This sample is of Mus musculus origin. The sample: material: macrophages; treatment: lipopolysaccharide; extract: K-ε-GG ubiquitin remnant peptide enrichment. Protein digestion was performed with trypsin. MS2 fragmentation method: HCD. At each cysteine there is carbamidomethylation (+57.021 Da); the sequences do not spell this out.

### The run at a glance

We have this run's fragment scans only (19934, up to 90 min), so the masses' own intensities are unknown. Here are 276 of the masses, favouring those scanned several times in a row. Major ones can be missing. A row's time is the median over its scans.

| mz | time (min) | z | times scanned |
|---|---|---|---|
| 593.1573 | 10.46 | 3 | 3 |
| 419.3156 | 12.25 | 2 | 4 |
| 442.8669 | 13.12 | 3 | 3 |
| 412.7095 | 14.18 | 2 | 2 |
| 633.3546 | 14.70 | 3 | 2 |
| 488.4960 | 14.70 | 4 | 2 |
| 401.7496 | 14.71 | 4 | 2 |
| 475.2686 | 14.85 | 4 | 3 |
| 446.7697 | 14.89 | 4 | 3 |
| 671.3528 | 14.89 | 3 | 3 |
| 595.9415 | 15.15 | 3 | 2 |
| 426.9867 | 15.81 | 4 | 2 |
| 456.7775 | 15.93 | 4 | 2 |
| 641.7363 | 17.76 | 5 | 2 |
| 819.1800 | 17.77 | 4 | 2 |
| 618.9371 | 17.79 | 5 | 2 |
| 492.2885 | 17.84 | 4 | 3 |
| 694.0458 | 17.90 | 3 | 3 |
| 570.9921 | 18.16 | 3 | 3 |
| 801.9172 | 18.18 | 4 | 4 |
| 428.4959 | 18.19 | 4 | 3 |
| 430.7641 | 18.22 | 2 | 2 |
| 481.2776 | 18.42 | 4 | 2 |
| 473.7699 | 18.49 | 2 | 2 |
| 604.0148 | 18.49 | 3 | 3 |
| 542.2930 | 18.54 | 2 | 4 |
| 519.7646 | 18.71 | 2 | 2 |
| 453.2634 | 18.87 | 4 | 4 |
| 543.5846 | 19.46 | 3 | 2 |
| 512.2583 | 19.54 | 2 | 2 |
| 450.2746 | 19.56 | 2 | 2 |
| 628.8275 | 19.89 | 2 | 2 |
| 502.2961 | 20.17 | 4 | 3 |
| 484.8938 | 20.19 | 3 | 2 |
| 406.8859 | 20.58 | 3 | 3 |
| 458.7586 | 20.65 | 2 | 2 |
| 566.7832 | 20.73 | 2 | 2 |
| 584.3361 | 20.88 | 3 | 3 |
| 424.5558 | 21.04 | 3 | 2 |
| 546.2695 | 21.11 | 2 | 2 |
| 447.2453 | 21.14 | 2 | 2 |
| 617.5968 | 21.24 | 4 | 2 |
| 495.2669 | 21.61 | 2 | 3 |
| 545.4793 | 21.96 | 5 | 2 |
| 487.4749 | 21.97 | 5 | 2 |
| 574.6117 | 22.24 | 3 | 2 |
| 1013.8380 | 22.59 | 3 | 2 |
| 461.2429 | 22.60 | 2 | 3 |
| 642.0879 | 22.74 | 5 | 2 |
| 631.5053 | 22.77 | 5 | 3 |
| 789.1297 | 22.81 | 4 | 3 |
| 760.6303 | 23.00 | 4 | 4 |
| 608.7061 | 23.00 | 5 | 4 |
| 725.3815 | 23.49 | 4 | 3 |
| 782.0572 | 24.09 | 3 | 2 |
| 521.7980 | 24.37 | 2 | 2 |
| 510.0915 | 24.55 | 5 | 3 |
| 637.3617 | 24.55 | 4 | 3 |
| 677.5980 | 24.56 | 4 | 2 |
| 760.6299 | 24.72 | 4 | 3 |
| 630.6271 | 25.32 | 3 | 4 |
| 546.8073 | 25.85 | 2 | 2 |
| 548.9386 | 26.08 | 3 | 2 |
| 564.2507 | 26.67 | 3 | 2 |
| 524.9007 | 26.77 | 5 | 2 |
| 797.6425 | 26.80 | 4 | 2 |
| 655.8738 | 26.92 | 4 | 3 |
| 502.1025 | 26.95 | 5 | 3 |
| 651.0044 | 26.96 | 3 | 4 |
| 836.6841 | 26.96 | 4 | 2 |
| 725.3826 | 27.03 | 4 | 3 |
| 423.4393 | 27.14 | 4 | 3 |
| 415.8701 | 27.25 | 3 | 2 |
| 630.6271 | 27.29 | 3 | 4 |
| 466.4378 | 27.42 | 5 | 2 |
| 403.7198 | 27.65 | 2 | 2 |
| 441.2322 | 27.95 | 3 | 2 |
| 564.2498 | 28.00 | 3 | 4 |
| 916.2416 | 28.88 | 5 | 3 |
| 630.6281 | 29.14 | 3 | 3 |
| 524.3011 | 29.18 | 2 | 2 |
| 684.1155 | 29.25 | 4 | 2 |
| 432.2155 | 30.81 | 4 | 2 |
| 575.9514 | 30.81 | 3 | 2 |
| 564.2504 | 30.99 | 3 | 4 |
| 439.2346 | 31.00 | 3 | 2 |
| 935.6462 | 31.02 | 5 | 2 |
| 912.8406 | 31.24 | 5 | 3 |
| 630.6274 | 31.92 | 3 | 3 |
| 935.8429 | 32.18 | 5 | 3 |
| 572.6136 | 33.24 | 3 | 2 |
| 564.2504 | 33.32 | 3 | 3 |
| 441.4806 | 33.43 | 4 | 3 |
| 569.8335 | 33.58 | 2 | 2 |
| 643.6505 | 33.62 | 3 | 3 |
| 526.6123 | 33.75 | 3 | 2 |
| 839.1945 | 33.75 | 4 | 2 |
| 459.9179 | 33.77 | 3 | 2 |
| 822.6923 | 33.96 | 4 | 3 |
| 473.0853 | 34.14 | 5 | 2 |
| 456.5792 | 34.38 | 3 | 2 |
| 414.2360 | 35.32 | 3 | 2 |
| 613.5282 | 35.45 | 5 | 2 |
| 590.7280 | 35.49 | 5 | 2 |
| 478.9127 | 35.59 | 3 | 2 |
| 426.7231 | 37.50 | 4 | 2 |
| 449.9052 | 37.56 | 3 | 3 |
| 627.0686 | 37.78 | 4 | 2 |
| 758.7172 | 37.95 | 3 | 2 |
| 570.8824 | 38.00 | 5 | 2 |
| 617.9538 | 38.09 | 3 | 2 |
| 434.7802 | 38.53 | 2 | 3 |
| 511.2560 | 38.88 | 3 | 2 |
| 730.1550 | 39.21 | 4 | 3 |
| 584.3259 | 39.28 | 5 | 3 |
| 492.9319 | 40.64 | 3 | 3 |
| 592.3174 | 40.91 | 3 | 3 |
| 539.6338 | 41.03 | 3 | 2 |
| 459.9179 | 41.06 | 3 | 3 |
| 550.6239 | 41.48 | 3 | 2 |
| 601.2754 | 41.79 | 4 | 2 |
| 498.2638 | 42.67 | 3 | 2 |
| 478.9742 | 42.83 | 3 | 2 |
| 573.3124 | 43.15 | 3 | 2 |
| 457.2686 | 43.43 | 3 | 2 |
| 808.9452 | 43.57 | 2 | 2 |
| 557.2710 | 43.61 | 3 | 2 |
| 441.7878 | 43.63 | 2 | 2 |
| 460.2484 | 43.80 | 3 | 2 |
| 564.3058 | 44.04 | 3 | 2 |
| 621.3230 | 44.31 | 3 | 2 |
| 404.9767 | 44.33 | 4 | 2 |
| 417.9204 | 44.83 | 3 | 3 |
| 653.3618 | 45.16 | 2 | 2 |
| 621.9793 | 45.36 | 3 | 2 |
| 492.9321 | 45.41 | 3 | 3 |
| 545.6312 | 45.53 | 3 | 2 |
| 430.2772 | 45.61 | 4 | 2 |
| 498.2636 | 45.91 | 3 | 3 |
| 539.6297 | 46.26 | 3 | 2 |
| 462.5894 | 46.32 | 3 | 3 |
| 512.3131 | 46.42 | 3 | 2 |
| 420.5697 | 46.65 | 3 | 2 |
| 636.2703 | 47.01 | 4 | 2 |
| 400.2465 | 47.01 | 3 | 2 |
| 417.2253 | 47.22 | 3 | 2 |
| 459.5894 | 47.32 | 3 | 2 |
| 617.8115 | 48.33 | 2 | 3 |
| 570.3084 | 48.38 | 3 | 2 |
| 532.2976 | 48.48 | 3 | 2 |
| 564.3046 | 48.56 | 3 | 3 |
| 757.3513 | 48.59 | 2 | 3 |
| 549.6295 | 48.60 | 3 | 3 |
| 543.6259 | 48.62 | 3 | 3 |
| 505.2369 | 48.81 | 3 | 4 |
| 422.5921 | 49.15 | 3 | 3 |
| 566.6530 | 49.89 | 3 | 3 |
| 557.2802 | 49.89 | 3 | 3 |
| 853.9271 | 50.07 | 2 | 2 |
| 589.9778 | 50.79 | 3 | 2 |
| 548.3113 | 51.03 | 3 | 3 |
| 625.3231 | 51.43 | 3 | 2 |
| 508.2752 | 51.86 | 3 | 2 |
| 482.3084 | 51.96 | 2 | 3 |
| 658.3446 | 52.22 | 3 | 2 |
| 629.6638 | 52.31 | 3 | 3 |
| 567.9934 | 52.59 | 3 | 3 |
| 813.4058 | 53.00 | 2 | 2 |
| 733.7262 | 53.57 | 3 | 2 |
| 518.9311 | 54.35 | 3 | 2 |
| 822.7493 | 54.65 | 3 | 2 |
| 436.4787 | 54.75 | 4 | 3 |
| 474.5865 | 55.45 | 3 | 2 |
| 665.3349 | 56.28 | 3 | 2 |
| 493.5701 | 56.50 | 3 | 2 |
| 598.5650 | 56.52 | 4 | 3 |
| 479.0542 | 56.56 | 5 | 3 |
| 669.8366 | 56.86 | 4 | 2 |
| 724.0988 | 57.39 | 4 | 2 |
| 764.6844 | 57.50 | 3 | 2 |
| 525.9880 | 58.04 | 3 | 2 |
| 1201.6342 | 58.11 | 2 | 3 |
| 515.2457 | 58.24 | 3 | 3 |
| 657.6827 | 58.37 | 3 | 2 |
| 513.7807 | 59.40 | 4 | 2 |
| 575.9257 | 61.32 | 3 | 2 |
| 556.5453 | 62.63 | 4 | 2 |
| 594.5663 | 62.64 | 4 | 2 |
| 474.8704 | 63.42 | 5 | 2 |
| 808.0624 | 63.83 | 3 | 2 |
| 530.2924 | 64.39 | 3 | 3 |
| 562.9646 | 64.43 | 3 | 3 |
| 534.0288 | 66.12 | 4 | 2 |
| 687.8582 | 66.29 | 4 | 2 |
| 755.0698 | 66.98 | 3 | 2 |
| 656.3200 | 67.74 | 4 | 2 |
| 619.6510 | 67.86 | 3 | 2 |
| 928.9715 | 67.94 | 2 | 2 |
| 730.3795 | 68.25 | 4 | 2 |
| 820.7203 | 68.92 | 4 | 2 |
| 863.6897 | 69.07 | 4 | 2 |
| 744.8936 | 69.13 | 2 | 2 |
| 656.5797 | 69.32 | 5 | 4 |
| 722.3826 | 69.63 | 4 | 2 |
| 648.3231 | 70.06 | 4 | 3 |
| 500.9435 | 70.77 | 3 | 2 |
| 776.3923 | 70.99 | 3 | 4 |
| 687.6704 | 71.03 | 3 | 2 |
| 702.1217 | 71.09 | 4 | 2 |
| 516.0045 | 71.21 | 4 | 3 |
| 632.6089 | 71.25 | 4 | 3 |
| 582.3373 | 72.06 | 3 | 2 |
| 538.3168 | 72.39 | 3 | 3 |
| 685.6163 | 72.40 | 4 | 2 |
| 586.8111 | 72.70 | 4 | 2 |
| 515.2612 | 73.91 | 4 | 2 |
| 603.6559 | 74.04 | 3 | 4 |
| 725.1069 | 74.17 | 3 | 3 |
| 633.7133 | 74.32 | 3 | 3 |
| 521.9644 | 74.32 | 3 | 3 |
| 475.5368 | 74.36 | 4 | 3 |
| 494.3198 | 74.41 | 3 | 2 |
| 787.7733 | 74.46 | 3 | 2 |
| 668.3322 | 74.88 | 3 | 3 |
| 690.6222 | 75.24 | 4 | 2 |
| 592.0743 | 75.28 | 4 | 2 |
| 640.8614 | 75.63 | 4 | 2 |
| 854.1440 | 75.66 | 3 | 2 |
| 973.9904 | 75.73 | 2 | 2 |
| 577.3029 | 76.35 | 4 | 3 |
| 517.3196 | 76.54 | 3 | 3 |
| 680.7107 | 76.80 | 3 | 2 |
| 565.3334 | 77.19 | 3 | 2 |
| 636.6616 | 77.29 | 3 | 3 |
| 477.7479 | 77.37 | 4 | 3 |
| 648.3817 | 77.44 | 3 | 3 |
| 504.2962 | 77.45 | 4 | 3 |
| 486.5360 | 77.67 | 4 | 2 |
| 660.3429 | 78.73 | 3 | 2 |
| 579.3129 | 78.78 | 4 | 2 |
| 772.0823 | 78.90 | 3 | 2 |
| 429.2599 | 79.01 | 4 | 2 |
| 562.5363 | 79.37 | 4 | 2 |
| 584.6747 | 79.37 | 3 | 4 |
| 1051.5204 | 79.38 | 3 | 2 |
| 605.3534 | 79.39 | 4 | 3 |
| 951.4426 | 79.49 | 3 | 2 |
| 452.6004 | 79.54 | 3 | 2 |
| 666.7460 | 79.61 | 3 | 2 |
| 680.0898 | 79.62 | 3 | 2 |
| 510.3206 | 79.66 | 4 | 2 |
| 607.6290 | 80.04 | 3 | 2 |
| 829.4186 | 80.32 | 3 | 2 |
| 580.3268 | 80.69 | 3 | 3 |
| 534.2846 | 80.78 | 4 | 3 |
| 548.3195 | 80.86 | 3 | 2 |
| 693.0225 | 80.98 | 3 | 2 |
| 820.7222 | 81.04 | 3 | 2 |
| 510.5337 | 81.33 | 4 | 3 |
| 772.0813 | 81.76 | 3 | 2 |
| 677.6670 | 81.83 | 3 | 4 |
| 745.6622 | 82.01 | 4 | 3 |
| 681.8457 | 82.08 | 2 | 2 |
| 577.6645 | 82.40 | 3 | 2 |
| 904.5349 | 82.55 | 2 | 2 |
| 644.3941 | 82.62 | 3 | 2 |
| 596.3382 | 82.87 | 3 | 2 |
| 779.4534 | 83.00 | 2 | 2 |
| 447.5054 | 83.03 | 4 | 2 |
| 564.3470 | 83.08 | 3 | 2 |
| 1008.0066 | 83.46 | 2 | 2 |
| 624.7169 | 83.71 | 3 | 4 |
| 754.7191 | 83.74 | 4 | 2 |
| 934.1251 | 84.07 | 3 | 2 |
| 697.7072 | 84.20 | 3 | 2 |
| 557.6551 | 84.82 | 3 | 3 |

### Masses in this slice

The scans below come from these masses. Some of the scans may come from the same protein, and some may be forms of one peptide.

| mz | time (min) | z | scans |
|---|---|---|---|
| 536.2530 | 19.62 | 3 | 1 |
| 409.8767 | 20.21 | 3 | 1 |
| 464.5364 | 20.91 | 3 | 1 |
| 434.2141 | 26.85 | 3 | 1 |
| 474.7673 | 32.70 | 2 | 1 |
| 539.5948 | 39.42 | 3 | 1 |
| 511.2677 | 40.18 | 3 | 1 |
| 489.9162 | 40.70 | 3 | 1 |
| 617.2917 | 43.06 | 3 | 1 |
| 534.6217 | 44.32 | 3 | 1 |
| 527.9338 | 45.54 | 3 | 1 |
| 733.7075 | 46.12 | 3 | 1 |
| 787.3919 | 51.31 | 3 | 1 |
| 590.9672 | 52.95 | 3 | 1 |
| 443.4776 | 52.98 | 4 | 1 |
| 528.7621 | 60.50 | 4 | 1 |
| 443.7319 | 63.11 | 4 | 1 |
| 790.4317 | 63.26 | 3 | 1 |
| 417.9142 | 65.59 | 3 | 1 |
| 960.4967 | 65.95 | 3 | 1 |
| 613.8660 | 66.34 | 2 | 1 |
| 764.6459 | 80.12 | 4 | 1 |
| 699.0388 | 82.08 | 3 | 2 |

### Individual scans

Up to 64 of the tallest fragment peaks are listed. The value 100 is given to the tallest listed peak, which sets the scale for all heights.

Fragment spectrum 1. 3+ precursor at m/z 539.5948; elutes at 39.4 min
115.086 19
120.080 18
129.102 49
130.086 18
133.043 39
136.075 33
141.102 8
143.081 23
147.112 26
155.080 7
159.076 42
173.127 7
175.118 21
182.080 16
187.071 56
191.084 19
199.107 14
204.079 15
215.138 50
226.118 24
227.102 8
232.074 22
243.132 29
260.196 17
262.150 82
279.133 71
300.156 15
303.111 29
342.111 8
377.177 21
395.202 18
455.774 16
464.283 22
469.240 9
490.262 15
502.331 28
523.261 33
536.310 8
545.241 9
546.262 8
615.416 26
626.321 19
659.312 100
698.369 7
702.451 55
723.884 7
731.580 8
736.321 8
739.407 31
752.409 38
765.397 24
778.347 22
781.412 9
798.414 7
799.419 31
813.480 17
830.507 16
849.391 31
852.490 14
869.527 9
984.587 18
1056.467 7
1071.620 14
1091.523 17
Top candidate: DALPEK[GG]ACQLDSR
How sure: 0.99
Assignments: 133.043 (imm(C(cam))), 159.076 (a2), 175.118 (y1), 187.071 (b2), 262.150 (y2), 300.156 (b3), 377.177 (y3), 469.240 (int. PEK[GG]), 490.262 (y4), 546.262 (y8++), 659.312 (y10++), 778.347 (y6), 849.391 (y7), 1091.523 (y8)

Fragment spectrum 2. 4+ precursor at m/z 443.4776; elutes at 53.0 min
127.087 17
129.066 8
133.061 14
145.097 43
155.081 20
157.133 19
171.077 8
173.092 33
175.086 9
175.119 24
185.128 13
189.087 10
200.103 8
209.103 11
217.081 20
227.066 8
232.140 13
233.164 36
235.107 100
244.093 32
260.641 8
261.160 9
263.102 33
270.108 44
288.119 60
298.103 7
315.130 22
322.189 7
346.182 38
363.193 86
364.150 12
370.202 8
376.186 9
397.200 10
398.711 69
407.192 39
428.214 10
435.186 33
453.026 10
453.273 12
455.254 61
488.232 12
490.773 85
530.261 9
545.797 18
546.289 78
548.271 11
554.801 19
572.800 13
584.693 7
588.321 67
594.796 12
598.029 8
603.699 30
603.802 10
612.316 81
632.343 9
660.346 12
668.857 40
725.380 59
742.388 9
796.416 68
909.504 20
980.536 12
Top candidate: ATDFIDQALAHK[GG]NGR
How sure: 0.99
Assignments: 145.097 (a2), 155.081 (b2-H2O), 157.133 (int. AL-CO), 173.092 (b2), 175.119 (y1), 185.128 (int. AL), 189.087 (int. TD-CO), 200.103 (int. QA), 209.103 (int. AH), 217.081 (int. TD), 232.140 (y2), 233.164 (int. FI-CO), 235.107 (int. DF-CO), 244.093 (int. DQ), 261.160 (int. FI), 263.102 (int. DF), 270.108 (b3-H2O), 288.119 (b3), 315.130 (int. DQA), 322.189 (int. LAH), 346.182 (y3), 363.193 (y5++), 364.150 (int. TDF), 370.202 (y9+++), 376.186 (int. DFI), 398.711 (y6++), 407.192 (a4), 428.214 (int. IDQA), 435.186 (b4), 455.254 (y7++), 490.773 (y8++), 530.261 (b5-H2O), 546.289 (y9-NH3++), 548.271 (b5), 554.801 (y9++), 588.321 (y4), 603.802 (y10-NH3++), 612.316 (y10++), 660.346 (y11-NH3++), 668.857 (y11++), 725.380 (y5), 742.388 (y12++), 796.416 (y6), 909.504 (y7), 980.536 (y8)

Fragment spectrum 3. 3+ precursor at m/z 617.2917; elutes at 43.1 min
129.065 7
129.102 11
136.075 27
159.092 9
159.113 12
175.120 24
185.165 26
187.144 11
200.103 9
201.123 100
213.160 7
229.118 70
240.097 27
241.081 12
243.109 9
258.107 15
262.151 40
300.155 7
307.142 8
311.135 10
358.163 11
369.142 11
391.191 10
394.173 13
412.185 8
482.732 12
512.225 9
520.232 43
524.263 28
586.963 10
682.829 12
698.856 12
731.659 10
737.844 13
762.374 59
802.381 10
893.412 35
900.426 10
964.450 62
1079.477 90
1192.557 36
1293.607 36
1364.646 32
Top candidate: VEEQATLDAMK[GG]EESR
How sure: 0.99
Assignments: 175.120 (y1), 200.103 (int. QA), 201.123 (a2), 229.118 (b2), 240.097 (int. EQ-H2O), 258.107 (int. EQ), 262.151 (y2), 300.155 (int. LDA), 358.163 (b3), 391.191 (y3), 482.732 (y7++), 520.232 (y4), 682.829 (y11++), 737.844 (y12-H2O++), 762.374 (y5), 802.381 (y13-H2O++), 893.412 (y6), 964.450 (y7), 1079.477 (y8), 1192.557 (y9), 1293.607 (y10), 1364.646 (y11)

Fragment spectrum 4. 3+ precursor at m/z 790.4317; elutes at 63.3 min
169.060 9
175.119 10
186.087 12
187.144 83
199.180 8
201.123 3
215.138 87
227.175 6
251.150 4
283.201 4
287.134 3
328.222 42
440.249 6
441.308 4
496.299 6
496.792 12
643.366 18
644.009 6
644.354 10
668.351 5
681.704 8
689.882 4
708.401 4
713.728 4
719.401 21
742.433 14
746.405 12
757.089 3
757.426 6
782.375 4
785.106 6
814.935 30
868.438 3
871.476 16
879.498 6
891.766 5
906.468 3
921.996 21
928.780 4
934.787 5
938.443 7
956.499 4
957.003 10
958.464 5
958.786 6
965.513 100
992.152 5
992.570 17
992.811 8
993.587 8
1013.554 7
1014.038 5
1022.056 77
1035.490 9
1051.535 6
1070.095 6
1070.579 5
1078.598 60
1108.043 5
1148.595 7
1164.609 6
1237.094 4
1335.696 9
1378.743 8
Top candidate: no peptide assigned

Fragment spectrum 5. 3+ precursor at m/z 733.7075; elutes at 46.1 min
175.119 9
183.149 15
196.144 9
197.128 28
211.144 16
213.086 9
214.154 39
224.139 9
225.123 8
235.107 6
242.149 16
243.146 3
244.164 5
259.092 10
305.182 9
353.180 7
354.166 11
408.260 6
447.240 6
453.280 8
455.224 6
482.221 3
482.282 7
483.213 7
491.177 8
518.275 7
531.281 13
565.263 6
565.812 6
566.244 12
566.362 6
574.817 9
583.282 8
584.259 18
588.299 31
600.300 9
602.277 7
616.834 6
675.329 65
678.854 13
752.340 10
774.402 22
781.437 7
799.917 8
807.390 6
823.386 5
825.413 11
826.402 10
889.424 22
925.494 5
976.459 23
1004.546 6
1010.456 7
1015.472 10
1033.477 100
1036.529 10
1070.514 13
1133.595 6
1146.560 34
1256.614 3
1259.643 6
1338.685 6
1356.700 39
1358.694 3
Top candidate: QIEETK[GG]PLLGSDVSGPEGTK
How sure: 0.99
Assignments: 183.149 (int. PL-CO), 211.144 (int. PL), 214.154 (a2), 224.139 (b2-H2O), 225.123 (b2-NH3), 242.149 (b2), 259.092 (int. EE), 305.182 (y3), 353.180 (b3-H2O), 354.166 (b3-NH3), 453.280 (int. K[GG]PL), 482.221 (b4-H2O), 483.213 (b4-NH3), 518.275 (b8-H2O++), 531.281 (y5), 566.362 (int. K[GG]PLL), 574.817 (b9-H2O++), 584.259 (b5-NH3), 588.299 (y6), 602.277 (int. EETK[GG]), 675.329 (y7), 678.854 (y14++), 774.402 (y8), 799.917 (y15++), 825.413 (b6-H2O), 826.402 (b6-NH3), 889.424 (y9), 976.459 (y10), 1015.472 (y11-H2O), 1033.477 (y11), 1036.529 (b8-NH3), 1146.560 (y12), 1259.643 (y13), 1338.685 (y14-H2O), 1356.700 (y14)

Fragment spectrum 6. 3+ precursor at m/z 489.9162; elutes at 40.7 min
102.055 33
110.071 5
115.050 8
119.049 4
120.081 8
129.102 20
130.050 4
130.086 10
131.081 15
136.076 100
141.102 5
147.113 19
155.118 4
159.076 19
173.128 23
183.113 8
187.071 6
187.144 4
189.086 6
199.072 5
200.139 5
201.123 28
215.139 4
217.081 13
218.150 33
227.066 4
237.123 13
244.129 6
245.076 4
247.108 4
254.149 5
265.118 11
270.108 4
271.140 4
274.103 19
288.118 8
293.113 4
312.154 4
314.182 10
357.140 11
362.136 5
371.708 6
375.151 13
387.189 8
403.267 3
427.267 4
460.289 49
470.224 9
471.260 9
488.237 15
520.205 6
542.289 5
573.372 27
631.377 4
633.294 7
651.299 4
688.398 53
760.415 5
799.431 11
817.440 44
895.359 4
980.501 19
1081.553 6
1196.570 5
Top candidate: LSADTYEDLK[GG]AK
How sure: 0.99
Assignments: 102.055 (imm(E)), 129.102 (y1-H2O), 130.086 (y1-NH3), 131.081 (int. SA-CO), 136.076 (imm(Y)), 147.113 (y1), 159.076 (int. SA), 173.128 (a2), 183.113 (b2-H2O), 187.071 (int. AD), 189.086 (int. DT-CO), 199.072 (int. DT-H2O), 200.139 (y2-H2O), 201.123 (b2), 217.081 (int. DT), 218.150 (y2), 227.066 (int. ED-H2O), 237.123 (int. TY-CO), 245.076 (int. ED), 247.108 (int. TY-H2O), 254.149 (b3-H2O), 265.118 (int. TY), 270.108 (int. ADT-H2O), 274.103 (int. SAD), 288.118 (int. ADT), 293.113 (int. YE), 314.182 (int. K[GG]A), 375.151 (int. SADT), 387.189 (b4), 427.267 (int. LK[GG]A), 460.289 (y3), 470.224 (b5-H2O), 488.237 (b5), 542.289 (int. DLK[GG]A), 573.372 (y4), 633.294 (b6-H2O), 651.299 (b6), 688.398 (y5), 799.431 (y6-H2O), 817.440 (y6), 895.359 (b8), 980.501 (y7), 1081.553 (y8), 1196.570 (y9)

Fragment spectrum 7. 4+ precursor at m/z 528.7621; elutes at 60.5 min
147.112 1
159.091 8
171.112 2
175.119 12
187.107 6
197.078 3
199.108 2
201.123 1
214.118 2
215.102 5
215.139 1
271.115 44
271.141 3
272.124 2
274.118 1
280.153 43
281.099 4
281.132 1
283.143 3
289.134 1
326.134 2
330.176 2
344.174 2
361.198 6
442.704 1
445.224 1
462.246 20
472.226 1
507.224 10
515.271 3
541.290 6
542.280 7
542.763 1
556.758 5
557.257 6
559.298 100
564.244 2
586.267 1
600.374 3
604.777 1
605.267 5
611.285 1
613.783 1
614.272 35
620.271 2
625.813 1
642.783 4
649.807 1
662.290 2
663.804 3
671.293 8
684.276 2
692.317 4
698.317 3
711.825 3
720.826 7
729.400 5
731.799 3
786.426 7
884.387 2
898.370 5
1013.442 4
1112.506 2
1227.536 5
Top candidate: SK[GG]GSHSWEVDVGGLPTWR
How sure: 0.99
Assignments: 159.091 (imm(W)), 171.112 (int. GL), 175.119 (y1), 187.107 (int. VD-CO), 199.108 (int. PT), 214.118 (int. VGG), 215.102 (int. VD), 272.124 (int. DVG), 274.118 (int. SW), 280.153 (y4++), 330.176 (b2), 344.174 (y2-NH3), 361.198 (y2), 442.704 (b7++), 445.224 (y3-NH3), 462.246 (y3), 507.224 (b8++), 541.290 (y4-H2O), 556.758 (b9++), 557.257 (b9++ iso1), 559.298 (y4), 605.267 (b10-H2O++), 611.285 (b5), 614.272 (b10++), 663.804 (b11++), 692.317 (b12++), 698.317 (b6), 711.825 (b13-H2O++), 720.826 (b13++), 729.400 (y6), 786.426 (y7), 1013.442 (b8), 1112.506 (b9), 1227.536 (b10)

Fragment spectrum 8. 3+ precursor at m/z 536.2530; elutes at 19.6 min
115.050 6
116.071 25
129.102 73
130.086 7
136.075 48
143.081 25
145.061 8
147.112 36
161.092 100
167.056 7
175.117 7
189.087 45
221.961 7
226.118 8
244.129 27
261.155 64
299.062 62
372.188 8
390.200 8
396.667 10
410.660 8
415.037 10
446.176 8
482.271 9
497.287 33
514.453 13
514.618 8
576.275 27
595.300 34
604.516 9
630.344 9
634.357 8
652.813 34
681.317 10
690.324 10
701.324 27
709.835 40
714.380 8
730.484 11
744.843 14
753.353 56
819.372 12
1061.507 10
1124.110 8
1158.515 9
Top candidate: TSNDKK[GG]ENWENK
How sure: 0.70
Other candidates: TSNDK[GG]KENWENK (0.30)
The fragments leave the site open.
Assignments (best match): 129.102 (y1-H2O), 130.086 (y1-NH3), 147.112 (y1), 161.092 (a2), 189.087 (b2), 244.129 (y2-NH3), 261.155 (y2), 372.188 (y3-H2O), 390.200 (y3), 576.275 (y4), 595.300 (y8++), 652.813 (y9++), 690.324 (y5), 701.324 (y10-NH3++), 709.835 (y10++), 744.843 (y11-NH3++), 753.353 (y11++), 1061.507 (y7)

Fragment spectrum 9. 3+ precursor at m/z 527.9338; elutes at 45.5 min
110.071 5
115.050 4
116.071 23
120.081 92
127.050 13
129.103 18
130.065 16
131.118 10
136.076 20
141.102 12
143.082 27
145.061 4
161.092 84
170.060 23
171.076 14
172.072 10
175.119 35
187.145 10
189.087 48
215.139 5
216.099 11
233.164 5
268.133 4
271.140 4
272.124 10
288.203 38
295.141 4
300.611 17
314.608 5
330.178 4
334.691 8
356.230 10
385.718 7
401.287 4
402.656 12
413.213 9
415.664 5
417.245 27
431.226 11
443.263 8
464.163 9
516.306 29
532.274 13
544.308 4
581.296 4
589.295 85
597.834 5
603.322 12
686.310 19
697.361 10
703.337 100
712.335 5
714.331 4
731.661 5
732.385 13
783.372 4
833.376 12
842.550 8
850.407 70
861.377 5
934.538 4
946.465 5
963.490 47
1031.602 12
Top candidate: TSTSK[GG]LFNGDEIR
How sure: 0.99
Assignments: 120.081 (imm(F)), 161.092 (a2), 171.076 (b2-H2O), 172.072 (int. NG), 175.119 (y1), 189.087 (b2), 272.124 (b3-H2O), 288.203 (y2), 330.178 (int. SK[GG]), 356.230 (int. K[GG]L), 417.245 (y3), 431.226 (b7-H2O++), 443.263 (int. SK[GG]L), 532.274 (y4), 544.308 (int. TSK[GG]L), 589.295 (y5), 603.322 (y9++), 686.310 (y6-NH3), 697.361 (y11++), 703.337 (y6), 732.385 (b6), 833.376 (y7-NH3), 850.407 (y7), 946.465 (y8-NH3), 963.490 (y8)

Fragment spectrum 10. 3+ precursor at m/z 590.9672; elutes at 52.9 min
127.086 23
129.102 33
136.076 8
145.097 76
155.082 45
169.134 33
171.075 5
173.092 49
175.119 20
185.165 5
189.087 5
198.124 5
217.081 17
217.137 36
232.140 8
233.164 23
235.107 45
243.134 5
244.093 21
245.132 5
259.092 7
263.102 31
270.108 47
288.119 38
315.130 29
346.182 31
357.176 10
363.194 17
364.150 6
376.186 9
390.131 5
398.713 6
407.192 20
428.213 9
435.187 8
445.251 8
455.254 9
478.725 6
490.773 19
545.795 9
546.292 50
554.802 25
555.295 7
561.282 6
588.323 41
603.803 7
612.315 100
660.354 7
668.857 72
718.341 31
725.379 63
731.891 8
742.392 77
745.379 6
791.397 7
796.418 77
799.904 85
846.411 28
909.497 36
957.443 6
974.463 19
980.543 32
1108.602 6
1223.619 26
The same neutral mass as scan 2, in a different charge state and at about the same time. The peaks in common include scan 2's y7, y7++, y8, y8++, y9++, y10++, y11++ and y12++.
Top candidate: ATDFIDQALAHK[GG]NGR
How sure: 0.99
Assignments: 145.097 (a2), 155.082 (b2-H2O), 173.092 (b2), 175.119 (y1), 189.087 (int. TD-CO), 217.081 (int. TD), 232.140 (y2), 235.107 (int. DF-CO), 244.093 (int. DQ), 263.102 (int. DF), 270.108 (b3-H2O), 288.119 (b3), 315.130 (int. DQA), 346.182 (y3), 357.176 (int. IDQ), 363.194 (y5++), 364.150 (int. TDF), 376.186 (int. DFI), 398.713 (y6++), 407.192 (a4), 428.213 (int. IDQA), 435.187 (b4), 455.254 (y7++), 490.773 (y8++), 546.292 (y9-NH3++), 554.802 (y9++), 588.323 (y4), 603.803 (y10-NH3++), 612.315 (y10++), 668.857 (y11++), 725.379 (y5), 742.392 (y12++), 791.397 (y13-NH3++), 796.418 (y6), 799.904 (y13++), 909.497 (y7), 980.543 (y8), 1108.602 (y9), 1223.619 (y10)

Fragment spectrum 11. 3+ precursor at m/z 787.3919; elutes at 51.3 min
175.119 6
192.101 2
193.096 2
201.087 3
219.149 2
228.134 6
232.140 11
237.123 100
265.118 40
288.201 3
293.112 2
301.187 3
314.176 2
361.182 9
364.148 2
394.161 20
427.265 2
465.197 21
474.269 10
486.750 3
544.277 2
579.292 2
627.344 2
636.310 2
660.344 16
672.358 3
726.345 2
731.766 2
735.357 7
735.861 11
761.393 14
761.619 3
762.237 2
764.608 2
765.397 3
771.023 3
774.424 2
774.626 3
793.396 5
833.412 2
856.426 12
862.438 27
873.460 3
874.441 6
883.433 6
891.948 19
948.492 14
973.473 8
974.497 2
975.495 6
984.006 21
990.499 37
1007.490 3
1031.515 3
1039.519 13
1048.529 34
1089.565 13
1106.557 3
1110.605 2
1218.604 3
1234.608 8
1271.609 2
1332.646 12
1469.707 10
Top candidate: TYEAIAK[GG]HNEVQTTWLEGR
How sure: 0.99
Assignments: 175.119 (y1), 201.087 (int. EA), 228.134 (int. VQ), 232.140 (y2), 237.123 (a2), 265.118 (b2), 293.112 (int. YE), 361.182 (y3), 364.148 (int. YEA), 394.161 (b3), 427.265 (int. IAK[GG]), 465.197 (b4), 474.269 (y4), 486.750 (y8-H2O++), 636.310 (b10++), 660.344 (y5), 726.345 (y12-H2O++), 735.357 (y12++), 735.861 (y12++ iso1), 761.393 (y6), 856.426 (y13++), 862.438 (y7), 883.433 (y14-NH3++), 891.948 (y14++), 948.492 (y15++), 973.473 (y8-NH3), 975.495 (y16-NH3++), 984.006 (y16++), 990.499 (y8), 1039.519 (y17-H2O++), 1048.529 (y17++), 1089.565 (y9), 1218.604 (y10), 1271.609 (b10), 1332.646 (y11), 1469.707 (y12)

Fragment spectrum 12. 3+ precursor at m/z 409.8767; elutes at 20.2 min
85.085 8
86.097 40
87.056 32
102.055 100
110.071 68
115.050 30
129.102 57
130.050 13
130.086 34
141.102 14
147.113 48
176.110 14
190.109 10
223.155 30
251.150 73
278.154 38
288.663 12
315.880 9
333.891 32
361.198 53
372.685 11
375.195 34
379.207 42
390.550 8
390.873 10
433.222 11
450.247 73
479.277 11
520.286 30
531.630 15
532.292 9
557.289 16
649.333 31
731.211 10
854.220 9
Top candidate: HLQAEEK[GG]MK
How sure: 0.99
Assignments: 86.097 (imm(L/I)), 102.055 (imm(E)), 110.071 (imm(H)), 129.102 (y1-H2O), 130.086 (y1-NH3), 147.113 (y1), 190.109 (b3++), 223.155 (a2), 251.150 (b2), 278.154 (y2), 361.198 (b3-H2O), 379.207 (b3), 433.222 (b4-NH3), 450.247 (b4), 520.286 (y3), 649.333 (y4)

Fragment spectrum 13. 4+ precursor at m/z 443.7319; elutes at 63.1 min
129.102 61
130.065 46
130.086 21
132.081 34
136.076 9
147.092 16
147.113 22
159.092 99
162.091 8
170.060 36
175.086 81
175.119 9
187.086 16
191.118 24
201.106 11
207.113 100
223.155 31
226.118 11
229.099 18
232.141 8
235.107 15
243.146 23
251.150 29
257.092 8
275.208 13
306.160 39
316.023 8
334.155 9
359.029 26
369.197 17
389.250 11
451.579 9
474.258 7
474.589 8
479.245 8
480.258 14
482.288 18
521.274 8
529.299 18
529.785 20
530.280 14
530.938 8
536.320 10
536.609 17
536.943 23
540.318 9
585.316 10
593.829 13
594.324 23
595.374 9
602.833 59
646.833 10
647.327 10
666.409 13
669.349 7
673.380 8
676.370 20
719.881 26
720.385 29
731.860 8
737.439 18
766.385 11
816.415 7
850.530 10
Top candidate: FWSFFLRDHFNKK
How sure: 0.99
Assignments: 129.102 (y1-H2O), 130.086 (y1-NH3), 147.113 (y1), 159.092 (imm(W)), 275.208 (y2), 306.160 (a2), 334.155 (b2), 389.250 (y3), 480.258 (y11+++), 529.299 (y8++), 536.320 (y4), 593.829 (y9-H2O++), 594.324 (y9-NH3++), 602.833 (y9++), 673.380 (y5), 676.370 (y10++), 719.881 (y11++), 720.385 (y11++ iso1)

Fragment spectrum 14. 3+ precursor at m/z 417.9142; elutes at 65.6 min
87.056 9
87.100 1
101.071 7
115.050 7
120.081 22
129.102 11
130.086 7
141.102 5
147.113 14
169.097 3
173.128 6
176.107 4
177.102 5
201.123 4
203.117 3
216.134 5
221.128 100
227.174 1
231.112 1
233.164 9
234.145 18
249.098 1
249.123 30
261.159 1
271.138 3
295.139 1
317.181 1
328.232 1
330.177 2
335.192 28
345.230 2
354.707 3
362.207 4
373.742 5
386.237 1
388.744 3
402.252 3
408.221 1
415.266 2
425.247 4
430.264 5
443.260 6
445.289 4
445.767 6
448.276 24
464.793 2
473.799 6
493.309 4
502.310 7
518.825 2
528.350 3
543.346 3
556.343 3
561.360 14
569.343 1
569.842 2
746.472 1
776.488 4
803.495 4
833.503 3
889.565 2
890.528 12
Top candidate: TFLSK[GG]ILTSK
How sure: 0.99
Assignments: 120.081 (imm(F)), 129.102 (y1-H2O), 130.086 (y1-NH3), 147.113 (y1), 173.128 (int. LS-CO), 201.123 (int. LS), 216.134 (y2-H2O), 221.128 (a2), 227.174 (int. IL), 231.112 (b2-H2O), 233.164 (int. FL-CO), 234.145 (y2), 249.123 (b2), 261.159 (int. FL), 317.181 (y3-H2O), 330.177 (int. SK[GG]), 335.192 (y3), 362.207 (b3), 402.252 (y6++), 425.247 (int. LSK[GG]-H2O), 430.264 (y4-H2O), 443.260 (int. LSK[GG]), 445.767 (y7++), 448.276 (y4), 493.309 (y8-H2O++), 502.310 (y8++), 543.346 (y5-H2O), 556.343 (int. LSK[GG]I), 561.360 (y5), 803.495 (y6), 890.528 (y7)

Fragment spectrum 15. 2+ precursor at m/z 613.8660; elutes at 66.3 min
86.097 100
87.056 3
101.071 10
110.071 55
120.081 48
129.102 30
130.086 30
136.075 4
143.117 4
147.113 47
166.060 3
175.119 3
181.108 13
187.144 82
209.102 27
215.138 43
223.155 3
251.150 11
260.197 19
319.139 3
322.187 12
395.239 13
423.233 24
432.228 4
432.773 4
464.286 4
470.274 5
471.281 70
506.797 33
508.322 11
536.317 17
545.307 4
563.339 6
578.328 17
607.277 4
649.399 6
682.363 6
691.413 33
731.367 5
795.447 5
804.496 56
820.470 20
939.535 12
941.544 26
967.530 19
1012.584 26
Top candidate: TLAHLINGFIK
How sure: 0.99
Assignments: 86.097 (imm(L/I)), 87.056 (imm(N)), 110.071 (imm(H)), 120.081 (imm(F)), 129.102 (y1-H2O), 130.086 (y1-NH3), 147.113 (y1), 181.108 (int. AH-CO), 187.144 (a2), 209.102 (int. AH), 215.138 (b2), 223.155 (int. HL-CO), 251.150 (int. HL), 260.197 (y2), 319.139 (int. NGF), 322.187 (int. LAH), 395.239 (a4), 423.233 (b4), 464.286 (y4), 471.281 (y8++), 506.797 (y9++), 508.322 (a5), 536.317 (b5), 563.339 (y10++), 578.328 (y5), 649.399 (b6), 691.413 (y6), 804.496 (y7), 820.470 (b8), 939.535 (a9), 941.544 (y8), 967.530 (b9), 1012.584 (y9)

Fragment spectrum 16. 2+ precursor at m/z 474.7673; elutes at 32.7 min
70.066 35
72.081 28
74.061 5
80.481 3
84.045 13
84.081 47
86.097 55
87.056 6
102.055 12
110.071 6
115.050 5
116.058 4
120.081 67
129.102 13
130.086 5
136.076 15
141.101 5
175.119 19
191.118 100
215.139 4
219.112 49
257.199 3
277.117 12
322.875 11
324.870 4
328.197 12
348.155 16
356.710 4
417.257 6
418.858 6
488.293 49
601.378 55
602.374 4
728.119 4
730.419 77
Top candidate: AFEIAK[GG]R
How sure: 0.99
Assignments: 84.045 (imm(E-H2O)), 86.097 (imm(L/I)), 102.055 (imm(E)), 120.081 (imm(F)), 175.119 (y1), 191.118 (a2), 219.112 (b2), 277.117 (int. FE), 348.155 (b3), 356.710 (y5-H2O++), 417.257 (y2), 488.293 (y3), 601.378 (y4), 730.419 (y5)

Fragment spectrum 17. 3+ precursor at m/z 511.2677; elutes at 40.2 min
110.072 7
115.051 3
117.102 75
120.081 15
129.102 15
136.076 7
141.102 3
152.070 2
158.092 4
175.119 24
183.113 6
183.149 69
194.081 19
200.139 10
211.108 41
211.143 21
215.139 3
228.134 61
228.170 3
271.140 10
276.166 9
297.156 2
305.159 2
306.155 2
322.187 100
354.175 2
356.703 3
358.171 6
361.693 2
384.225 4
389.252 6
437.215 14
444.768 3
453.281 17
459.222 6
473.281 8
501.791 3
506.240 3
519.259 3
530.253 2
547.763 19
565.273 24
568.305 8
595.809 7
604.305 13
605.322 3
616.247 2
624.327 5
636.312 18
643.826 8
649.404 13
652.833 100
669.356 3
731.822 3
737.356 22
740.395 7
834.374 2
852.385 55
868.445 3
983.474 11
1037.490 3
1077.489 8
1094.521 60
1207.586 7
Top candidate: VQPIK[GG]DTAQDFR
How sure: 0.99
Assignments: 120.081 (imm(F)), 158.092 (y1-NH3), 175.119 (y1), 183.149 (int. PI-CO), 200.139 (a2), 211.108 (b2-NH3), 211.143 (int. PI), 228.134 (b2), 305.159 (y2-NH3), 322.187 (y2), 358.171 (int. K[GG]D), 437.215 (y3), 453.281 (int. PIK[GG]), 459.222 (int. K[GG]DT), 530.253 (int. K[GG]DTA), 547.763 (y8++), 565.273 (y4), 568.305 (int. PIK[GG]D), 604.305 (y9++), 636.312 (y5), 643.826 (y10-H2O++), 652.833 (y10++), 669.356 (int. PIK[GG]DT), 737.356 (y6), 740.395 (int. PIK[GG]DTA), 834.374 (y7-H2O), 852.385 (y7), 1077.489 (y8-NH3), 1094.521 (y8)

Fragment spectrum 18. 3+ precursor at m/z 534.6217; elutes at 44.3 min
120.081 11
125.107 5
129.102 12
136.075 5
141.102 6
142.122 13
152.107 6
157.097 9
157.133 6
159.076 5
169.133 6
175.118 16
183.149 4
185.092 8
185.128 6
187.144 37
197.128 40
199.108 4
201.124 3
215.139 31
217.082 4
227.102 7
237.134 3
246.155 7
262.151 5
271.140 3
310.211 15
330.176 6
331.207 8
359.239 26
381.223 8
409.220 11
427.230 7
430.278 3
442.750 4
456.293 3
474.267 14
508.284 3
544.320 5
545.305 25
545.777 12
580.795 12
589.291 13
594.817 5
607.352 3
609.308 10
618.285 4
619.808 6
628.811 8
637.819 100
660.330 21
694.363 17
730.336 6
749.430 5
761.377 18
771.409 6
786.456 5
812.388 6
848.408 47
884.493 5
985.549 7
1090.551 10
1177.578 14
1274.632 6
Top candidate: LTLPSK[GG]STDADLAR
How sure: 0.99
Assignments: 157.097 (int. PS-CO), 157.133 (int. LA-CO), 175.118 (y1), 185.092 (int. PS), 185.128 (int. LA), 187.144 (a2), 197.128 (b2-H2O), 215.139 (b2), 217.082 (int. TD), 246.155 (y2), 310.211 (b3-H2O), 330.176 (int. SK[GG]), 359.239 (y3), 409.220 (int. PSK[GG]-H2O), 427.230 (int. PSK[GG]), 474.267 (y4), 545.305 (y5), 545.777 (y9++), 589.291 (y10++), 628.811 (y11-H2O++), 637.819 (y11++), 660.330 (y6), 694.363 (y12++), 730.336 (int. PSK[GG]STD), 761.377 (y7), 848.408 (y8), 1090.551 (y9), 1177.578 (y10), 1274.632 (y11)

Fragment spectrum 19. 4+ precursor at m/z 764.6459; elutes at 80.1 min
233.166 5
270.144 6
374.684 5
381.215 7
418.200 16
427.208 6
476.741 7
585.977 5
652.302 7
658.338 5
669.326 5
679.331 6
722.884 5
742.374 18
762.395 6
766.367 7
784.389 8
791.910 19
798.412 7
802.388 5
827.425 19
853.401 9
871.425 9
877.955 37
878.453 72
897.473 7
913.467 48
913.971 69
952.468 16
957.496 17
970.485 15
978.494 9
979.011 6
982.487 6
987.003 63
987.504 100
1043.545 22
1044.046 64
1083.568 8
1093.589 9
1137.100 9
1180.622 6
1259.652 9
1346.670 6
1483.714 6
Top candidate: unknown

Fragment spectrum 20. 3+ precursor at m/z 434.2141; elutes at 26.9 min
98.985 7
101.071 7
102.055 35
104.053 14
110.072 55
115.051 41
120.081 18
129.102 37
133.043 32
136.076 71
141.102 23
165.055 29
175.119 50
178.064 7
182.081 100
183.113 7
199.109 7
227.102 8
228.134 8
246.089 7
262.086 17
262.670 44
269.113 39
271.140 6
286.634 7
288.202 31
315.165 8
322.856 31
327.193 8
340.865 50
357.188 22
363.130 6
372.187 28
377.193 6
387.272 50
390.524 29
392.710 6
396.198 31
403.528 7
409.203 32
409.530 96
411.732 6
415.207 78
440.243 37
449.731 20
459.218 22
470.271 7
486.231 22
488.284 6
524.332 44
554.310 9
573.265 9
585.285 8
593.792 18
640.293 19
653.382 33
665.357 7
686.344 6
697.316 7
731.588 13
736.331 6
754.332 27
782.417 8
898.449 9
Top candidate: CK[GG]NMEHVLR
How sure: 0.99
Assignments: 102.055 (imm(E)), 104.053 (imm(M)), 110.072 (imm(H)), 133.043 (a1), 175.119 (y1), 262.670 (y4++), 288.202 (y2), 327.193 (y5++), 387.272 (y3), 392.710 (y6++), 449.731 (y7++), 524.332 (y4), 653.382 (y5), 898.449 (y7)

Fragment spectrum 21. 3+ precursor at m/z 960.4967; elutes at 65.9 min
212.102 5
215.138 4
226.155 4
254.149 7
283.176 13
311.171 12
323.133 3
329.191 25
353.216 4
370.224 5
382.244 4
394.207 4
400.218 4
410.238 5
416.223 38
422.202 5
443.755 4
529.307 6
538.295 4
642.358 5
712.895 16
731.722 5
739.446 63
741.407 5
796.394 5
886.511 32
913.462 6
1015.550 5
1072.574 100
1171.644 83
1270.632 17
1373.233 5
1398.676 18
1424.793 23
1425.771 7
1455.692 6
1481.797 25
Top candidate: ITNAK[GG]GDVEEVQGPGVVGEFPIISPGR
How sure: 0.99
Assignments: 212.102 (int. GPG), 215.138 (b2), 254.149 (int. PGV), 311.171 (b3-H2O), 329.191 (y3), 353.216 (int. PGVV), 370.224 (y7++), 400.218 (b4), 410.238 (int. PGVVG), 416.223 (y4), 443.755 (y8++), 529.307 (y5), 642.358 (b5), 712.895 (y14++), 739.446 (y7), 741.407 (y15++), 796.394 (b7-H2O), 886.511 (y8), 913.462 (b8), 1015.550 (y9), 1072.574 (y10), 1171.644 (y11), 1270.632 (b11), 1398.676 (b12), 1424.793 (y14), 1455.692 (b13), 1481.797 (y15)

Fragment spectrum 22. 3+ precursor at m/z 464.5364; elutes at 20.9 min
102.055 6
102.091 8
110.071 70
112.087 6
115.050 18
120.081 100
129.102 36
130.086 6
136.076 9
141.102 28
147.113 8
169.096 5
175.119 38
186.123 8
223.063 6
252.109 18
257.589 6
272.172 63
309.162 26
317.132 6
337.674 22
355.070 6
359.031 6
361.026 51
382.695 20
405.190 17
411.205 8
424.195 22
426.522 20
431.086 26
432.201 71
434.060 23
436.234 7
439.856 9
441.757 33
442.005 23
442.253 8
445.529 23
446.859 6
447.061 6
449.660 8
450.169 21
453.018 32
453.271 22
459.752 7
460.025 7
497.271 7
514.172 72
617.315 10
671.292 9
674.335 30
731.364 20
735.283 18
Top candidate: HNM[Oxidation]DFGK[GG]CPR
How sure: 0.99
Assignments: 110.071 (imm(H)), 112.087 (imm(R-NH3)), 120.081 (imm(F)), 175.119 (y1), 252.109 (b2), 257.589 (b4++), 272.172 (y2), 337.674 (y4++), 432.201 (y3), 450.169 (b4-CH4SO), 514.172 (b4), 674.335 (y4), 731.364 (y5)

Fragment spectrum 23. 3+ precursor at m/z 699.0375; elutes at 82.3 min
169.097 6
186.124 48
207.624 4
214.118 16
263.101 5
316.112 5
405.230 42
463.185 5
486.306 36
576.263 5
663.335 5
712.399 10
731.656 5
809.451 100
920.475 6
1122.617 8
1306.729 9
Top candidate: NVFDEAILAALEPPEPK[GG]K
How sure: 0.85
Assignments: 186.124 (a2), 214.118 (b2), 263.101 (int. FD), 316.112 (int. DEA), 405.230 (y6++), 463.185 (int. FDEA), 486.306 (y3), 712.399 (y5), 809.451 (y6), 920.475 (y7-H2O), 1122.617 (y9), 1306.729 (y11)

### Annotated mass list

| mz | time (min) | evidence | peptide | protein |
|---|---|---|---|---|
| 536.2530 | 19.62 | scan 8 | TSNDKK[GG]ENWENK (site uncertain) | Predicted gene 6377 (Q8BHV4) |
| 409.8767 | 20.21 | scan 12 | HLQAEEK[GG]MK | Trim35 |
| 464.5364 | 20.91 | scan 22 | HNM[Oxidation]DFGK[GG]CPR | Cmip |
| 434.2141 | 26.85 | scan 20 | CK[GG]NMEHVLR | Trim35 |
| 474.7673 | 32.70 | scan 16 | AFEIAK[GG]R | Mfap3l (or a close relative) |
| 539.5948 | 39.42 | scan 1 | DALPEK[GG]ACQLDSR | Fbxo3 |
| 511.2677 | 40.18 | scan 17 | VQPIK[GG]DTAQDFR | Trim35 |
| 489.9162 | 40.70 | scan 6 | LSADTYEDLK[GG]AK | Cmip |
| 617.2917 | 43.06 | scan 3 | VEEQATLDAMK[GG]EESR | Trim35 |
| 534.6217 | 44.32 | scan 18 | LTLPSK[GG]STDADLAR | Cmip |
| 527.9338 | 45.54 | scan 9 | TSTSK[GG]LFNGDEIR | Predicted gene 6377 (Q8BHV4) |
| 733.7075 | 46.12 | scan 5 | QIEETK[GG]PLLGSDVSGPEGTK | Cmip |
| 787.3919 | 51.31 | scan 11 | TYEAIAK[GG]HNEVQTTWLEGR | Trim35 |
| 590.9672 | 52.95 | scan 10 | ATDFIDQALAHK[GG]NGR | Dusp3 |
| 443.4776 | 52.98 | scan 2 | ATDFIDQALAHK[GG]NGR | Dusp3 |
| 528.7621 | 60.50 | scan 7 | SK[GG]GSHSWEVDVGGLPTWR | Trim35 |
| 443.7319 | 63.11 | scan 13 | FWSFFLRDHFNKK | Larp1 |
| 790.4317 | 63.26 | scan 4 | unknown | - |
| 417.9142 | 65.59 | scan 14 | TFLSK[GG]ILTSK | Cmip |
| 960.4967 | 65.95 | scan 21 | ITNAK[GG]GDVEEVQGPGVVGEFPIISPGR | Fbxo3 |
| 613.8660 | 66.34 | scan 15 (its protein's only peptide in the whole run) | TLAHLINGFIK | Vps35l (rests on one peptide) |
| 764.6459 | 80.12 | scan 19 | unknown | - |
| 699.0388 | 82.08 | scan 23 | NVFDEAILAALEPPEPK[GG]K | Cdc42 |

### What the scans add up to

- Scans 1 and 21: 2 peptides of F-box only protein 3 (Fbxo3, Q9DC63). These scans cover residues 317-329 and 333-359 of its 480 residues.
- Scans 3, 7, 11, 12, 17 and 20: 6 peptides of E3 ubiquitin-protein ligase TRIM35 (Trim35, Q8C006). These scans cover residues 134-145, 148-156, 168-186, 200-214, 217-225 and 352-369 of its 501 residues.
- Scans 5, 6, 14, 18 and 22: 5 peptides of C-Maf-inducing protein (Cmip, Q9D486). These scans cover residues 14-33, 70-79, 273-282, 641-654 and 747-758 of its 773 residues.
- Scans 8 and 9: 2 peptides of Predicted gene 6377 (Gm6377, Q8BHV4). These scans cover residues 29-40 and 178-190 of its 303 residues.